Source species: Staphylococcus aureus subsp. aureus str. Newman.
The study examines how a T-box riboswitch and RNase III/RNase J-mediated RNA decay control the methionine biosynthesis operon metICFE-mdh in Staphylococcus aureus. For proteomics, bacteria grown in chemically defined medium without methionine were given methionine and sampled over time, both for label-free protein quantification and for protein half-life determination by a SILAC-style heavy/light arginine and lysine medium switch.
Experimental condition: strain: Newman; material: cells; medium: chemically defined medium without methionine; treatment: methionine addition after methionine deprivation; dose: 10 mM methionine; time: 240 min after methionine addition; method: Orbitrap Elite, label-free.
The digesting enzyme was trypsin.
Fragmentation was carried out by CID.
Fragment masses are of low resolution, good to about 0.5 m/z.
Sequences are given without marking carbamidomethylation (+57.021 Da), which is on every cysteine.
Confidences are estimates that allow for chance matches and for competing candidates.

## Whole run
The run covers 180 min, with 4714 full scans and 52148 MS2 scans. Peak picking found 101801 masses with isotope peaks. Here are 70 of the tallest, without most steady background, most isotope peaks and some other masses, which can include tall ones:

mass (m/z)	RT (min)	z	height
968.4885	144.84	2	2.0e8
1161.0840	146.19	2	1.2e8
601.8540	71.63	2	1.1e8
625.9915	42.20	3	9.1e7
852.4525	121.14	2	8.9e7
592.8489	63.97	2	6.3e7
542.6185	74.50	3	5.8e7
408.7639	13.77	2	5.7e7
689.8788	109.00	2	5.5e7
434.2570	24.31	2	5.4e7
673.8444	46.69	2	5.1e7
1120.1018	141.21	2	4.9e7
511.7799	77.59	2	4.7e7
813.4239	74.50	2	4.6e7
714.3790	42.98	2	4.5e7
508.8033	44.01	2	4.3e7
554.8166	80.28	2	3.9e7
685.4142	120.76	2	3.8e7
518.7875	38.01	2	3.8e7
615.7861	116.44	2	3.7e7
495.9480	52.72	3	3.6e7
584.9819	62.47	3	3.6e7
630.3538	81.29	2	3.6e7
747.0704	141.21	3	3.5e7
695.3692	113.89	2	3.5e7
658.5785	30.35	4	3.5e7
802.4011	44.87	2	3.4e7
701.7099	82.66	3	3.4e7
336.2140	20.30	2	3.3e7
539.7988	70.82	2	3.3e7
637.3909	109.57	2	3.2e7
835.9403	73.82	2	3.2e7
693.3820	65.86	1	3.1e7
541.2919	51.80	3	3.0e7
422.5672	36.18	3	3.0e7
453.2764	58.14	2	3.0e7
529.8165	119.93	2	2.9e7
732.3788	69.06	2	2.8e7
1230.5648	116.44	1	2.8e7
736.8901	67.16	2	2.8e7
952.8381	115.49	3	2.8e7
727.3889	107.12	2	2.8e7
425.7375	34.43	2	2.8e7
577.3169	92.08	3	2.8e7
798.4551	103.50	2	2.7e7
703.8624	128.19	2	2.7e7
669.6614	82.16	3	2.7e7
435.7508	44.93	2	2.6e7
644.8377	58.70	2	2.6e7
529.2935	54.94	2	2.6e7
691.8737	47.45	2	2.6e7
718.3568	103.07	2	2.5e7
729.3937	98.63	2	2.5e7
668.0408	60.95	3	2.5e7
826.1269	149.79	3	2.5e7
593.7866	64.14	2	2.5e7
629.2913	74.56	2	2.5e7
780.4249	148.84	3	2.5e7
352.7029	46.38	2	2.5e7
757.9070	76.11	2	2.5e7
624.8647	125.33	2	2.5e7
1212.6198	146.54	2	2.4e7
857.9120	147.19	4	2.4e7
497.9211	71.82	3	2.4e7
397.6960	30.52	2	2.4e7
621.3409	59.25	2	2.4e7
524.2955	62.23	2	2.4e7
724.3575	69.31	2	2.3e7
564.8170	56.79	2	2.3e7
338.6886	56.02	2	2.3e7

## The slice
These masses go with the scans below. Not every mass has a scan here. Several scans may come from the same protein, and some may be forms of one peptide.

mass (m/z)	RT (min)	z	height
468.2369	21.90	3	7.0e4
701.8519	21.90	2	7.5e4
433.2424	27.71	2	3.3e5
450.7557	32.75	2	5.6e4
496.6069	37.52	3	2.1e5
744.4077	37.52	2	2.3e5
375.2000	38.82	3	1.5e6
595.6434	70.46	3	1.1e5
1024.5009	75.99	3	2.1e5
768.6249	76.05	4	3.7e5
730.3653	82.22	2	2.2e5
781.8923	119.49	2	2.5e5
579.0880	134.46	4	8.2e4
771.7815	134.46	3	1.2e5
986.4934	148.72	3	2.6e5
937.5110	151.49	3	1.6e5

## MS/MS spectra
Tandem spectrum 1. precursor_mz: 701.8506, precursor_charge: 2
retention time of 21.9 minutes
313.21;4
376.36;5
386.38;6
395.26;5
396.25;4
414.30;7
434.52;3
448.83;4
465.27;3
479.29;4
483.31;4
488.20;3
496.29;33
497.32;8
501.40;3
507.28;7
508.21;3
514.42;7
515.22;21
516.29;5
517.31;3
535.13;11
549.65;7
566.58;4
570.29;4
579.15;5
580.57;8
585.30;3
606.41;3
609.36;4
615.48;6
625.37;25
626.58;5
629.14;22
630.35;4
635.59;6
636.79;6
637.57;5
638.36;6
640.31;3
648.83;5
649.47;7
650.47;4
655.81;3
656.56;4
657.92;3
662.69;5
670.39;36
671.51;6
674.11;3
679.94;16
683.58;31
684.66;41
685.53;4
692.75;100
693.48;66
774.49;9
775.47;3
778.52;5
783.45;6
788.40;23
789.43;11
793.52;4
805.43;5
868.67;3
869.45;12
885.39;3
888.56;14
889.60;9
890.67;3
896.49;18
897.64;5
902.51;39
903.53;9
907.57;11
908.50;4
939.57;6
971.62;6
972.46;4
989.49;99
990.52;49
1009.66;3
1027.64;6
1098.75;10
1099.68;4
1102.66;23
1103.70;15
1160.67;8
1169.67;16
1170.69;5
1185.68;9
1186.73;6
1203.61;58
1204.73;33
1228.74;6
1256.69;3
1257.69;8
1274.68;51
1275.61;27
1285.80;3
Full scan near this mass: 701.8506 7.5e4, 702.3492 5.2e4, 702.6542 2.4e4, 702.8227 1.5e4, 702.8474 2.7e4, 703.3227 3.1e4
Explained peaks: y3 at 395.26, y4 at 496.29, y5 at 625.37, y6 at 788.40, y7 at 902.51, y8 at 989.49, y9 at 1102.66, y10 at 1203.61, y11 at 1274.68, b4 at 414.30, b5 at 501.40, b6 at 615.48, b7 at 778.52, b8 at 907.57, b11 at 1228.74, y4-17 at 479.29, y7-17 at 885.39, y10-18 at 1185.68, y11-18 at 1256.69, y11-17 at 1257.69, b5-18 at 483.31, a4 at 386.38, precursor-18^2 at 692.75, y4+i at 497.32, y6+i at 789.43, y7+i at 903.53, b8+i at 908.50, y8+i at 990.52, y9+i at 1103.70, y10-18+i at 1186.73, y10+i at 1204.73, y11+i at 1275.61
Rank 1: KATISNYETGYR
Reliability: firm, 99%
From: Phage cI-like repressor (NWMN_0994, A0A0H3K845)

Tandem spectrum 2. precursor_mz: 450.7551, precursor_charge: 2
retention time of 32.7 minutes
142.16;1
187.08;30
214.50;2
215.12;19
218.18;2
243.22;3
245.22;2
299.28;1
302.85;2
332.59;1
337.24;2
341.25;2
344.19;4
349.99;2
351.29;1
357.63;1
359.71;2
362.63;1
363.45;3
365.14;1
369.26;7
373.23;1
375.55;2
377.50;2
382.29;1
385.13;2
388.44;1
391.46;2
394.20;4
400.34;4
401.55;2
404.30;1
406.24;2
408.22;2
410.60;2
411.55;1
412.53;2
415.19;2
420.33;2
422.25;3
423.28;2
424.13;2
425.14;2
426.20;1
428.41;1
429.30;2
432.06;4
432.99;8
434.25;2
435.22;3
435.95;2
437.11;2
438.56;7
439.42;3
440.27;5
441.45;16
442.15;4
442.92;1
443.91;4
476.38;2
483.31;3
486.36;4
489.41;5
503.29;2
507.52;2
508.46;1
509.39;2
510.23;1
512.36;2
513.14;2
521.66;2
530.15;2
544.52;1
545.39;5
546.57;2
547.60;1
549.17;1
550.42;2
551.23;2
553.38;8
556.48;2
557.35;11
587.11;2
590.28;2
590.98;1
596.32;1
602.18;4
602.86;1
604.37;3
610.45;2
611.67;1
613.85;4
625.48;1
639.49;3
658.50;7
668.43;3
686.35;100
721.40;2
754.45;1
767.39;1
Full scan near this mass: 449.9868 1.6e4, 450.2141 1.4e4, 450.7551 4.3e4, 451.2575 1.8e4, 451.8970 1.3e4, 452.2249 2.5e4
Explained peaks: y4 at 486.36, y5 at 557.35, y6 at 686.35, b2 at 215.12, b3 at 344.19, b4 at 415.19, b5 at 512.36, y6-18 at 668.43, a2 at 187.08
Rank 1: TIEAPIEK
Reliability: firm, 99%
From: Activator of Hsp90 ATPase homologue 1/2-like C-terminal domain-containing protein (NWMN_2305, A0A0H3KEU4)

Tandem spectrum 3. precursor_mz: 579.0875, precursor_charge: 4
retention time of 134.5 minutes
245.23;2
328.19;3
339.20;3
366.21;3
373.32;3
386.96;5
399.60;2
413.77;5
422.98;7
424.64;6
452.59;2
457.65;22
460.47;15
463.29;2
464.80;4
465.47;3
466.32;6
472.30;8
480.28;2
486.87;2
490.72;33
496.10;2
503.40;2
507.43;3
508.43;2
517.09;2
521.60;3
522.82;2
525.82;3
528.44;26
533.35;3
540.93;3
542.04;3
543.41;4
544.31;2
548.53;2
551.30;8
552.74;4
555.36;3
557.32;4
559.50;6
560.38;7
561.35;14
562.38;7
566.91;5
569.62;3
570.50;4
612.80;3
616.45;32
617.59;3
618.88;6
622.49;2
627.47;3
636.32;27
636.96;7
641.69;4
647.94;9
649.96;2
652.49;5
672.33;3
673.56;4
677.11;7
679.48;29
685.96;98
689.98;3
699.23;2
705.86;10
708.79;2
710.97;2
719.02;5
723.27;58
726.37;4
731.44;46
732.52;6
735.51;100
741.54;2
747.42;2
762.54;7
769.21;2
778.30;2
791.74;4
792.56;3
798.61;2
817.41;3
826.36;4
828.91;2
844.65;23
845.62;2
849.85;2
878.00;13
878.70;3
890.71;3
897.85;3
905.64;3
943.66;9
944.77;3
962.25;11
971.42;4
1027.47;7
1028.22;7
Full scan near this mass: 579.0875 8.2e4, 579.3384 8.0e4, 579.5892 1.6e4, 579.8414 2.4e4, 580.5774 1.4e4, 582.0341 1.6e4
Explained peaks: y4 at 460.47, y5 at 559.50, y6 at 616.45, y7 at 731.44, y8 at 844.65, y9 at 943.66, y9^2 at 472.30, b12^2 at 636.32, b13^2 at 685.96, b13^3 at 457.65, b14^2 at 735.51, b14^3 at 490.72, b15^3 at 528.44, b17^2 at 878.00, b21^3 at 723.27, b19^3 or y19^3 at 647.94, b19-18^2 or y19-18^2 at 962.25, y6+i at 617.59, y7+i at 732.52, y8+i at 845.62, y9+i at 944.77
Rank 1: KEDSIKDGTIALVVLDGVSLIK
Reliability: firm, 99%
From: Phage cI-like repressor (NWMN_0994, A0A0H3K845)

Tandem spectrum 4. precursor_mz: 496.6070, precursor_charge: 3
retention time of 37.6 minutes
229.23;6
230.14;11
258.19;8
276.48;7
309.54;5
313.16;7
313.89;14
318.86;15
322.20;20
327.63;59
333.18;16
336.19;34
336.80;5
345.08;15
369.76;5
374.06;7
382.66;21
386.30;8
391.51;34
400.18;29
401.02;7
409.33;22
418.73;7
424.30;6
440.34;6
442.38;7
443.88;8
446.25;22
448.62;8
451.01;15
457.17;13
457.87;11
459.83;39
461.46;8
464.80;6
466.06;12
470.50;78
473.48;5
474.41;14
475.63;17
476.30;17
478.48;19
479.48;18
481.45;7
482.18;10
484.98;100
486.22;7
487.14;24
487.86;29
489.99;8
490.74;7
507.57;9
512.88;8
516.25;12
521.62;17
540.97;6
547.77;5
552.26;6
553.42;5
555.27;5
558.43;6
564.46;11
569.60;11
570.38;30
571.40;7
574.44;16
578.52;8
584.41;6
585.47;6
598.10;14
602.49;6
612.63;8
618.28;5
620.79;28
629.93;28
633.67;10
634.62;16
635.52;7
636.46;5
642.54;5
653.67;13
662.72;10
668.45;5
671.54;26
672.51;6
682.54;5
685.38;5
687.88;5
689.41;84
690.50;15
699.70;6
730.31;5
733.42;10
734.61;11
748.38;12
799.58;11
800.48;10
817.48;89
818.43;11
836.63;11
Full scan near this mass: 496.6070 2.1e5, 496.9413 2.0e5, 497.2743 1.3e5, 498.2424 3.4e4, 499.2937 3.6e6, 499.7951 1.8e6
Explained peaks: y3 at 333.18, y4 at 446.25, y5 at 574.44, y6 at 689.41, y7 at 817.48, y7^2 at 409.33, y8^2 at 459.83, y9^2 at 516.25, y11^2 at 629.93, b2 at 230.14, b5 at 570.38, b6^2 at 336.19, b7 at 799.58, b8^2 at 457.87, y2-18 at 258.19, b7-18^2 at 391.51, b12^2 or b6 at 671.54, b5+i at 571.40, y6+i at 690.50, y7+i at 818.43
Rank 1: TKLNLTQDQLGEK
Reliability: firm, 99%
From: Phage cI-like repressor (NWMN_0994, A0A0H3K845)

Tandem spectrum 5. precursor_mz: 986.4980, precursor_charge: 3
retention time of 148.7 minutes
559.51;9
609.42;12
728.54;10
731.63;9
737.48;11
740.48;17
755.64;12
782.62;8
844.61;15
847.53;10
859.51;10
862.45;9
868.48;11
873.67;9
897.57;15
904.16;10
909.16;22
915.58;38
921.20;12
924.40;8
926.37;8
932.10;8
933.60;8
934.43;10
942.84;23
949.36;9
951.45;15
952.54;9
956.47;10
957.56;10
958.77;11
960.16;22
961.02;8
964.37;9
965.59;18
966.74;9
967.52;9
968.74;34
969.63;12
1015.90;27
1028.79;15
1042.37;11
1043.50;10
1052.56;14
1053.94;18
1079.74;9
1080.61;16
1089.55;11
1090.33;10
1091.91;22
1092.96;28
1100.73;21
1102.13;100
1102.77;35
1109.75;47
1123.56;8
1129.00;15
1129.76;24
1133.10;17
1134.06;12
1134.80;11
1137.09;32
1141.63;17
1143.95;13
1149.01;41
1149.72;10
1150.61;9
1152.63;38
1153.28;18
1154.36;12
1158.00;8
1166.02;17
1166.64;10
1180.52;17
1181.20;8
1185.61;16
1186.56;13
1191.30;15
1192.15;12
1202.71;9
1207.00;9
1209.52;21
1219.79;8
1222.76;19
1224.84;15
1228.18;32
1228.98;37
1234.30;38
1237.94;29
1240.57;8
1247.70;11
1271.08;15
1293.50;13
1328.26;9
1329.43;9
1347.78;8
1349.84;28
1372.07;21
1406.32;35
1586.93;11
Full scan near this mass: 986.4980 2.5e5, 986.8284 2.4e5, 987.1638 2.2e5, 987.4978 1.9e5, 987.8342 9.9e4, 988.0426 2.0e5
Explained peaks: y5 at 559.51, y8 at 915.58, y9 at 1028.79, y10 at 1129.76, y15^2 at 844.61, y16^2 at 909.16, y17^2 at 958.77, y19^2 at 1052.56, y20^2 at 1109.75, b7 at 740.48, b11 at 1141.63, b14^2 at 728.54, b15 at 1586.93, b18^2 at 965.59, b20^2 at 1079.74, b21^2 at 1143.95, b24^2 at 1293.50, b25^2 at 1349.84, b26^2 at 1406.32, y11-17 at 1240.57, b6-18 at 609.42, b9-18 at 967.52
Rank 1: EAAQQVINMGVEQGMNQTLDQLDALLK
Reliability: good, 90%
From: Activator of Hsp90 ATPase homologue 1/2-like C-terminal domain-containing protein (NWMN_2305, A0A0H3KEU4)

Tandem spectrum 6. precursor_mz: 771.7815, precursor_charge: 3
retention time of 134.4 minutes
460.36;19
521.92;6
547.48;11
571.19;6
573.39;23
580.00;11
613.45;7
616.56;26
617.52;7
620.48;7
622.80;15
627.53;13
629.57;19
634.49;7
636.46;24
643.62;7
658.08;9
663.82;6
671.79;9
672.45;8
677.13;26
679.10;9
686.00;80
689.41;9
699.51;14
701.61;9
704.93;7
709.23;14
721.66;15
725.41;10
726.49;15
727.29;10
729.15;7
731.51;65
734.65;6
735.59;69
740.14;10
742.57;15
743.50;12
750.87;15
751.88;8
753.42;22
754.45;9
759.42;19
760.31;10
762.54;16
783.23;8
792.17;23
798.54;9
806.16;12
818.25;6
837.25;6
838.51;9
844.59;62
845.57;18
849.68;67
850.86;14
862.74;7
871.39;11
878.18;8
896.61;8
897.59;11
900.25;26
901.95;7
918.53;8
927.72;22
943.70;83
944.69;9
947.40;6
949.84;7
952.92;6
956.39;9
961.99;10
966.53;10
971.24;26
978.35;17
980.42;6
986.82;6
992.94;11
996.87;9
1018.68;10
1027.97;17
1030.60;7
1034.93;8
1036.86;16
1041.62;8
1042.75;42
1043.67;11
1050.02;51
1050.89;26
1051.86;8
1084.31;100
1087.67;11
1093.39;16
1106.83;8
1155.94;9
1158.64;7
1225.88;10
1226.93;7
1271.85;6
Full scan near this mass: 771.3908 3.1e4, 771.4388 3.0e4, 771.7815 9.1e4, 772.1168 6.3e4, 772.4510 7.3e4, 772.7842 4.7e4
Same neutral mass as scan 3, in a different charge state and at about the same time. Recurring here: scan 3's b13^2, b14^2, b17^2, y4, y6, y7, y8 and y9.
Explained peaks: y4 at 460.36, y6 at 616.56, y7 at 731.51, y8 at 844.59, y9 at 943.70, y10 at 1042.75, y10^2 at 521.92, y17^2 at 871.39, y21^2 at 1093.39, b5 at 573.39, b10 at 1087.67, b11 at 1158.64, b11^2 at 580.00, b12 at 1271.85, b12^2 at 636.46, b13^2 at 686.00, b14^2 at 735.59, b15^2 at 792.17, b16^2 at 849.68, b17^2 at 878.18, b21^2 at 1084.31, b18^2 or y18^2 at 927.72, b19^2 or y19^2 at 971.24, y6+i at 617.52, y8+i at 845.57, y9+i at 944.69, y10+i at 1043.67
Rank 1: KEDSIKDGTIALVVLDGVSLIK
Reliability: firm, 99%
From: Phage cI-like repressor (NWMN_0994, A0A0H3K845)

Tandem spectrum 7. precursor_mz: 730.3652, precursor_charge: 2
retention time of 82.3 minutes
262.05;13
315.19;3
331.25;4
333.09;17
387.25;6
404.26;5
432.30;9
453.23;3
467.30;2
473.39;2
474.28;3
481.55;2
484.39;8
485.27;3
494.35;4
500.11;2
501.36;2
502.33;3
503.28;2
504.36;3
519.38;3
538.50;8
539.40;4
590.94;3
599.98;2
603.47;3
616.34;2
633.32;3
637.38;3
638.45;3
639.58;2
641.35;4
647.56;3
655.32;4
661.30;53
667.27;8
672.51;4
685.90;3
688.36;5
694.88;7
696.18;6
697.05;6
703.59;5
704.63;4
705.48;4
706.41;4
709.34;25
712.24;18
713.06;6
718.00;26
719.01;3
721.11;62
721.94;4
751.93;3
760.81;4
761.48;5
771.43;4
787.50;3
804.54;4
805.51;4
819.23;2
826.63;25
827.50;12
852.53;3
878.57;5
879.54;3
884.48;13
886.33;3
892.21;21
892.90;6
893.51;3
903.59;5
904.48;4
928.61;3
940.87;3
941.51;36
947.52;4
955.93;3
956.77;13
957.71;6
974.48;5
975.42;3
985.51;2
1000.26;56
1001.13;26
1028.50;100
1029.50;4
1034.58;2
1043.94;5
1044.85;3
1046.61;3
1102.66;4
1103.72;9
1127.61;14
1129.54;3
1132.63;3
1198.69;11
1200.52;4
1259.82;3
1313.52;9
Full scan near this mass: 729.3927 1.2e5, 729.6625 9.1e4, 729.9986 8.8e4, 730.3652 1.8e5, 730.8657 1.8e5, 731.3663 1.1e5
Explained peaks: y3 at 331.25, y4 at 494.35, y5 at 641.35, y6 at 712.24, y7 at 827.50, y8 at 884.48, y9 at 941.51, y10 at 1028.50, y11 at 1127.61, y12 at 1198.69, b2 at 262.05, b3 at 333.09, b4 at 432.30, b5 at 519.38, b7 at 633.32, b11 at 1129.54, b12 at 1200.52, b13 at 1313.52, b3-18 at 315.19, b5-17 at 502.33, b7-17 at 616.34, a4 at 404.26, precursor-18^2 at 721.11, y6+i at 713.06, y10+i at 1029.50
Rank 1: FNAVSGGDAFYAIK
Reliability: firm, 99%
From: Activator of Hsp90 ATPase homologue 1/2-like C-terminal domain-containing protein (NWMN_2305, A0A0H3KEU4)

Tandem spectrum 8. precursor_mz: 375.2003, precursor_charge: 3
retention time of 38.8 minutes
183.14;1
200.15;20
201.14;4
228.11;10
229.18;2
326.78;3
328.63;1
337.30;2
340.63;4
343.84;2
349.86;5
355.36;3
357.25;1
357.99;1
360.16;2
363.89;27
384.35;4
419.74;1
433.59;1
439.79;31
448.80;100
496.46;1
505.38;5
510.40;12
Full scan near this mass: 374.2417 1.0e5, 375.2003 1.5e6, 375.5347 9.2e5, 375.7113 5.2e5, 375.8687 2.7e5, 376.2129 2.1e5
Explained peaks: none
Rank 1: no reliable match

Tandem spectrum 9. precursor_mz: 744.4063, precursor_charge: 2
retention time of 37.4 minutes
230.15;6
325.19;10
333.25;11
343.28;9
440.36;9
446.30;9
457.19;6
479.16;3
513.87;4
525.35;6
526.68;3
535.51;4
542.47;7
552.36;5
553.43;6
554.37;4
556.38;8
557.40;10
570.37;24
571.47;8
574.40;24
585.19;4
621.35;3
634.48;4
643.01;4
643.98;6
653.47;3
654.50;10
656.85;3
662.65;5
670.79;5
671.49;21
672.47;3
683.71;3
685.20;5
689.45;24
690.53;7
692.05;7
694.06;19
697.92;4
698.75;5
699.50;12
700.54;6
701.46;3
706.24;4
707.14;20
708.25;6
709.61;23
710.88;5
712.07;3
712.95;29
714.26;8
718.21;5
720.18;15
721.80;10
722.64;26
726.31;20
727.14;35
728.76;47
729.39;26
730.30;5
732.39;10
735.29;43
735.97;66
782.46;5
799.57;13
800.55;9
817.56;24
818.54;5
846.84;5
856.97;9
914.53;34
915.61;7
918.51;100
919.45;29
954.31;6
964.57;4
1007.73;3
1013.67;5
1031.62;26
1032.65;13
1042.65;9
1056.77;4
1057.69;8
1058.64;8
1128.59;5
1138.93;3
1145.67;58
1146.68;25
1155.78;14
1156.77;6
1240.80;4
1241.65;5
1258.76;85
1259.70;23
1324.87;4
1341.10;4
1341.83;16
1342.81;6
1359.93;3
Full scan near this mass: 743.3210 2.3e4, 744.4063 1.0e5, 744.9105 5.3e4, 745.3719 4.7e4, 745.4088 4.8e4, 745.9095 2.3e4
Same neutral mass as scan 4, in a different charge state and at about the same time. Shared peaks include scan 4's b2, b5, b7, y3, y4, y5, y6 and y7.
Explained peaks: y3 at 333.25, y4 at 446.30, y5 at 574.40, y6 at 689.45, y7 at 817.56, y8 at 918.51, y9 at 1031.62, y10 at 1145.67, y11 at 1258.76, y12^2 at 694.06, b2 at 230.15, b3 at 343.28, b5 at 570.37, b6 at 671.49, b7 at 799.57, b8 at 914.53, b9 at 1042.65, b10 at 1155.78, b12 at 1341.83, y5-18 at 556.38, y5-17 at 557.40, y9-18 at 1013.67, y10-17 at 1128.59, y11-18 at 1240.80, y11-17 at 1241.65, b4-17 at 440.36, b5-18 at 552.36, b5-17 at 553.43, b6-18 at 653.47, b6-17 at 654.50, b7-17 at 782.46, a5 at 542.47, precursor-18^2 at 735.29, b5+i at 571.47, y6+i at 690.53, y7+i at 818.54, b8+i at 915.61, y8+i at 919.45, y9+i at 1032.65, y10+i at 1146.68, b10+i at 1156.77, y11+i at 1259.70, b12+i at 1342.81
Rank 1: TKLNLTQDQLGEK
Reliability: firm, 99%
From: Phage cI-like repressor (NWMN_0994, A0A0H3K845)

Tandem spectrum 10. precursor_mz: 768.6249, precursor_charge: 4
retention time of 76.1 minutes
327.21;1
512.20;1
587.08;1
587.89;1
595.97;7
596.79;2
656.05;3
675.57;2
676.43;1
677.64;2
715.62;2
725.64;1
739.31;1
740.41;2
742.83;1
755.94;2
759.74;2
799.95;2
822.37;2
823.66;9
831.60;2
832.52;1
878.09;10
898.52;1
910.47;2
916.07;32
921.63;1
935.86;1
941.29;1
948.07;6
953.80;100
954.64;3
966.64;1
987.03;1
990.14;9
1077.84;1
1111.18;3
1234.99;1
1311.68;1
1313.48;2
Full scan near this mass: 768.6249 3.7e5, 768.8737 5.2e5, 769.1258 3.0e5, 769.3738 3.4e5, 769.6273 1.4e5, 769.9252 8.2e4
Explained peaks: y22^3 at 878.09, y23^3 at 916.07, y24^3 at 953.80, b14^2 or y21^3 at 823.66
Rank 1: NVLNYANEQLDEQNKVTSIDEYKESK
Reliability: good, 90%
From: Phage cI-like repressor (NWMN_0994, A0A0H3K845)

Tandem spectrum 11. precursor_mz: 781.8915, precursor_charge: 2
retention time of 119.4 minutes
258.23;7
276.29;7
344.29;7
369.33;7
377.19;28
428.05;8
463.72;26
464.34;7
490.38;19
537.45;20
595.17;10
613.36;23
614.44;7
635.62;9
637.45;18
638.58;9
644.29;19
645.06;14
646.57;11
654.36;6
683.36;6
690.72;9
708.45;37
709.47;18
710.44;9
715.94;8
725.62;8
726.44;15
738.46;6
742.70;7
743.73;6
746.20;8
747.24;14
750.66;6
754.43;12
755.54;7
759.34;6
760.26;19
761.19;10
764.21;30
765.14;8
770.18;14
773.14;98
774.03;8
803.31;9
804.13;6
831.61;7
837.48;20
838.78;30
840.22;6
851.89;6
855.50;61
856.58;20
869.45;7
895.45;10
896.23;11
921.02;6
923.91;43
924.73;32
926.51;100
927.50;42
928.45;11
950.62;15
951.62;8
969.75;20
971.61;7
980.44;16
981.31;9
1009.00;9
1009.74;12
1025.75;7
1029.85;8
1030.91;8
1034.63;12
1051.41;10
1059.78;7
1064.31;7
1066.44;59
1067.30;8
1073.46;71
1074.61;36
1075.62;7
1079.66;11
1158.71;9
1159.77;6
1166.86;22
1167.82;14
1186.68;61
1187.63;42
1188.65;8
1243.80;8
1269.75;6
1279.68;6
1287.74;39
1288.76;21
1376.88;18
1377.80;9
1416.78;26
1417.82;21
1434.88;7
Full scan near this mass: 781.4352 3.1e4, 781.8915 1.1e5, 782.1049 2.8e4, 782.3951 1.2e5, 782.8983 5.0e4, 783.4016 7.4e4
Explained peaks: y8 at 950.62, y10 at 1186.68, y11 at 1287.74, y12^2 at 708.45, b3 at 377.19, b5 at 613.36, b10 at 1188.65, b12 at 1416.78, precursor-18^2 at 773.14, b5+i at 614.44, y8+i at 951.62, y10+i at 1187.63, y11+i at 1288.76, b12+i at 1417.82
Rank 1: M[+15.9949]QTHVRSFNAVEK
Reliability: good, 90%
From: Chromosome partitioning ATPase (NCTC10702_00013, A0A380EA55)

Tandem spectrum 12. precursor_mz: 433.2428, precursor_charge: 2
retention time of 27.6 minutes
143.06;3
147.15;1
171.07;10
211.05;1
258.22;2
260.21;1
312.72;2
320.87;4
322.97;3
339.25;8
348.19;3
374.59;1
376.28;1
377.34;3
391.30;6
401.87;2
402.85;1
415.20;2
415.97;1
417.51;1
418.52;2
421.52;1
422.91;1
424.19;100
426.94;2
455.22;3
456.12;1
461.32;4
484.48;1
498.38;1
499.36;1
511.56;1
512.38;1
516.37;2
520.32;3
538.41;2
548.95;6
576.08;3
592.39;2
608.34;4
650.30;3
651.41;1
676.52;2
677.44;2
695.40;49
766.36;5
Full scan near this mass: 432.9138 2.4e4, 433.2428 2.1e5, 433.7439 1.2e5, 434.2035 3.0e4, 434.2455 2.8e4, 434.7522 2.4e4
Explained peaks: y4 at 461.32, y5 at 608.34, y6 at 695.40, y6^2 at 348.19, y7 at 766.36, b2 at 171.07, a2 at 143.06, precursor-18^2 at 424.19
Rank 1: VASFSNIK
Reliability: firm, 99%
From: Phage cI-like repressor (NWMN_0994, A0A0H3K845)

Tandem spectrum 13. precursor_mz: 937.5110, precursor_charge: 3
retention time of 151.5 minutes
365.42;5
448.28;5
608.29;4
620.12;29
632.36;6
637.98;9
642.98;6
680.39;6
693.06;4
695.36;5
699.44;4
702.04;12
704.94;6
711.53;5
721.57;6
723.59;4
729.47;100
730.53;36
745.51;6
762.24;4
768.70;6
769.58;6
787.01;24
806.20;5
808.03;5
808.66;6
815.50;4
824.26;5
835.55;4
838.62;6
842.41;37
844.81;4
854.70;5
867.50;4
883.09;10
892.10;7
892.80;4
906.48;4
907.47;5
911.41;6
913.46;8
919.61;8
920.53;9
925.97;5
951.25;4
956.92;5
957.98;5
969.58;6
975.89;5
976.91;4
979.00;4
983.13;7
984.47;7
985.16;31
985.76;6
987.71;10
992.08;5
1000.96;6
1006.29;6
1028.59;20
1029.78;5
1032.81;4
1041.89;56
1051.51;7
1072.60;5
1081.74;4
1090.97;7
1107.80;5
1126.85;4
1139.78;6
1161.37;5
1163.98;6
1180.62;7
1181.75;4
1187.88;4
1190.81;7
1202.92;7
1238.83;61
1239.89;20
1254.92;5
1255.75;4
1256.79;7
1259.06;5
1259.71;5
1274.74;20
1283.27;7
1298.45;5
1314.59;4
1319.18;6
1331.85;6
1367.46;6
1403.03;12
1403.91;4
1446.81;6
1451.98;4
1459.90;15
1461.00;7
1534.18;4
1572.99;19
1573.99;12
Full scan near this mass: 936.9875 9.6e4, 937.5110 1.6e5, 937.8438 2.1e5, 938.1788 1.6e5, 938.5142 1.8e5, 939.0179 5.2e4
Explained peaks: none
Rank 1: no reliable match

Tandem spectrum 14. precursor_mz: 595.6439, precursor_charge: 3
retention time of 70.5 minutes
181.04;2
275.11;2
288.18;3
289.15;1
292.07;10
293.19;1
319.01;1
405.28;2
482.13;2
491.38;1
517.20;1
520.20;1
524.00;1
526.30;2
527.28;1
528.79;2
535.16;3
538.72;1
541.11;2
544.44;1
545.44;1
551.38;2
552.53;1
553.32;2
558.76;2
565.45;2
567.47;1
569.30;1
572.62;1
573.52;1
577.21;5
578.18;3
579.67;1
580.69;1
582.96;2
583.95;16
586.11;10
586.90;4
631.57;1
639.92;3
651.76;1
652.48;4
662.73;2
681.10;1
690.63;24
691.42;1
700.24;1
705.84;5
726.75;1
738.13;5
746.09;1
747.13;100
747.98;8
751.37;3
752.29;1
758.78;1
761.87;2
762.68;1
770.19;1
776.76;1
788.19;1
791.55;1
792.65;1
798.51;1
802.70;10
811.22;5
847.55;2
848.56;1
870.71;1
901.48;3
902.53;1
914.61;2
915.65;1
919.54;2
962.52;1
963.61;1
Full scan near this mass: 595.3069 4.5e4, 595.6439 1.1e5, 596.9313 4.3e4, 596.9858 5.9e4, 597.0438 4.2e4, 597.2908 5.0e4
Explained peaks: y4 at 553.32, y5 at 652.48, y6 at 751.37, y7 at 914.61, y10^2 at 639.92, y11^2 at 690.63, y12^2 at 747.13, y13^2 at 811.22, b2 at 292.07, b3 at 405.28, y12-18^2 at 738.13, b2-17 at 275.11, y6+i at 752.29, y7+i at 915.65
Rank 1: YQLTNLHYVVQSYR selected as M+1
Reliability: firm, 99%
From: Ferredoxin--NADP reductase (NWMN_2274, A6QJL4) (or a close relative)

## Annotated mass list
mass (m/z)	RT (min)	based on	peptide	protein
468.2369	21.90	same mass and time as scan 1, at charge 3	KATISNYETGYR	Phage cI-like repressor (A0A0H3K845)
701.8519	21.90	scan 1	KATISNYETGYR	Phage cI-like repressor (A0A0H3K845)
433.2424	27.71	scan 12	VASFSNIK	Phage cI-like repressor (A0A0H3K845)
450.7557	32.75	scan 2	TIEAPIEK	Activator of Hsp90 ATPase homologue 1/2-like C-terminal domain-containing protein (A0A0H3KEU4)
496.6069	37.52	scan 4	TKLNLTQDQLGEK	Phage cI-like repressor (A0A0H3K845)
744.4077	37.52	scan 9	TKLNLTQDQLGEK	Phage cI-like repressor (A0A0H3K845)
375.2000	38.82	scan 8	unknown	-
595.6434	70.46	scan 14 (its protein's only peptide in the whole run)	YQLTNLHYVVQSYR selected as M+1	NWMN_2274 (or a close relative) (rests on one peptide)
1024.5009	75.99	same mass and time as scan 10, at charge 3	NVLNYANEQLDEQNKVTSIDEYKESK	Phage cI-like repressor (A0A0H3K845)
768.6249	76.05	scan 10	NVLNYANEQLDEQNKVTSIDEYKESK	Phage cI-like repressor (A0A0H3K845)
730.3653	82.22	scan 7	FNAVSGGDAFYAIK	Activator of Hsp90 ATPase homologue 1/2-like C-terminal domain-containing protein (A0A0H3KEU4)
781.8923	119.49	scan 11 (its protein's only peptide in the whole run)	M[+15.9949]QTHVRSFNAVEK	Chromosome partitioning ATPase (A0A380EA55) (rests on one peptide)
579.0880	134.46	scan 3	KEDSIKDGTIALVVLDGVSLIK	Phage cI-like repressor (A0A0H3K845)
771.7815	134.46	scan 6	KEDSIKDGTIALVVLDGVSLIK	Phage cI-like repressor (A0A0H3K845)
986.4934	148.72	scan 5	EAAQQVINMGVEQGMNQTLDQLDALLK	Activator of Hsp90 ATPase homologue 1/2-like C-terminal domain-containing protein (A0A0H3KEU4)
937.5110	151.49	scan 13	unknown	-

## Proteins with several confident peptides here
- Scans 1, 3, 4, 6, 9, 10 and 12: 5 peptides of Phage cI-like repressor (NWMN_0994, A0A0H3K845). These scans cover residues 19-31, 36-47, 93-118, 181-202 and 225-232 of its 239 residues.
- Scans 2, 5 and 7: 3 peptides of Activator of Hsp90 ATPase homologue 1/2-like C-terminal domain-containing protein (NWMN_2305, A0A0H3KEU4). These scans cover residues 15-22, 49-62 and 129-155 of its 155 residues.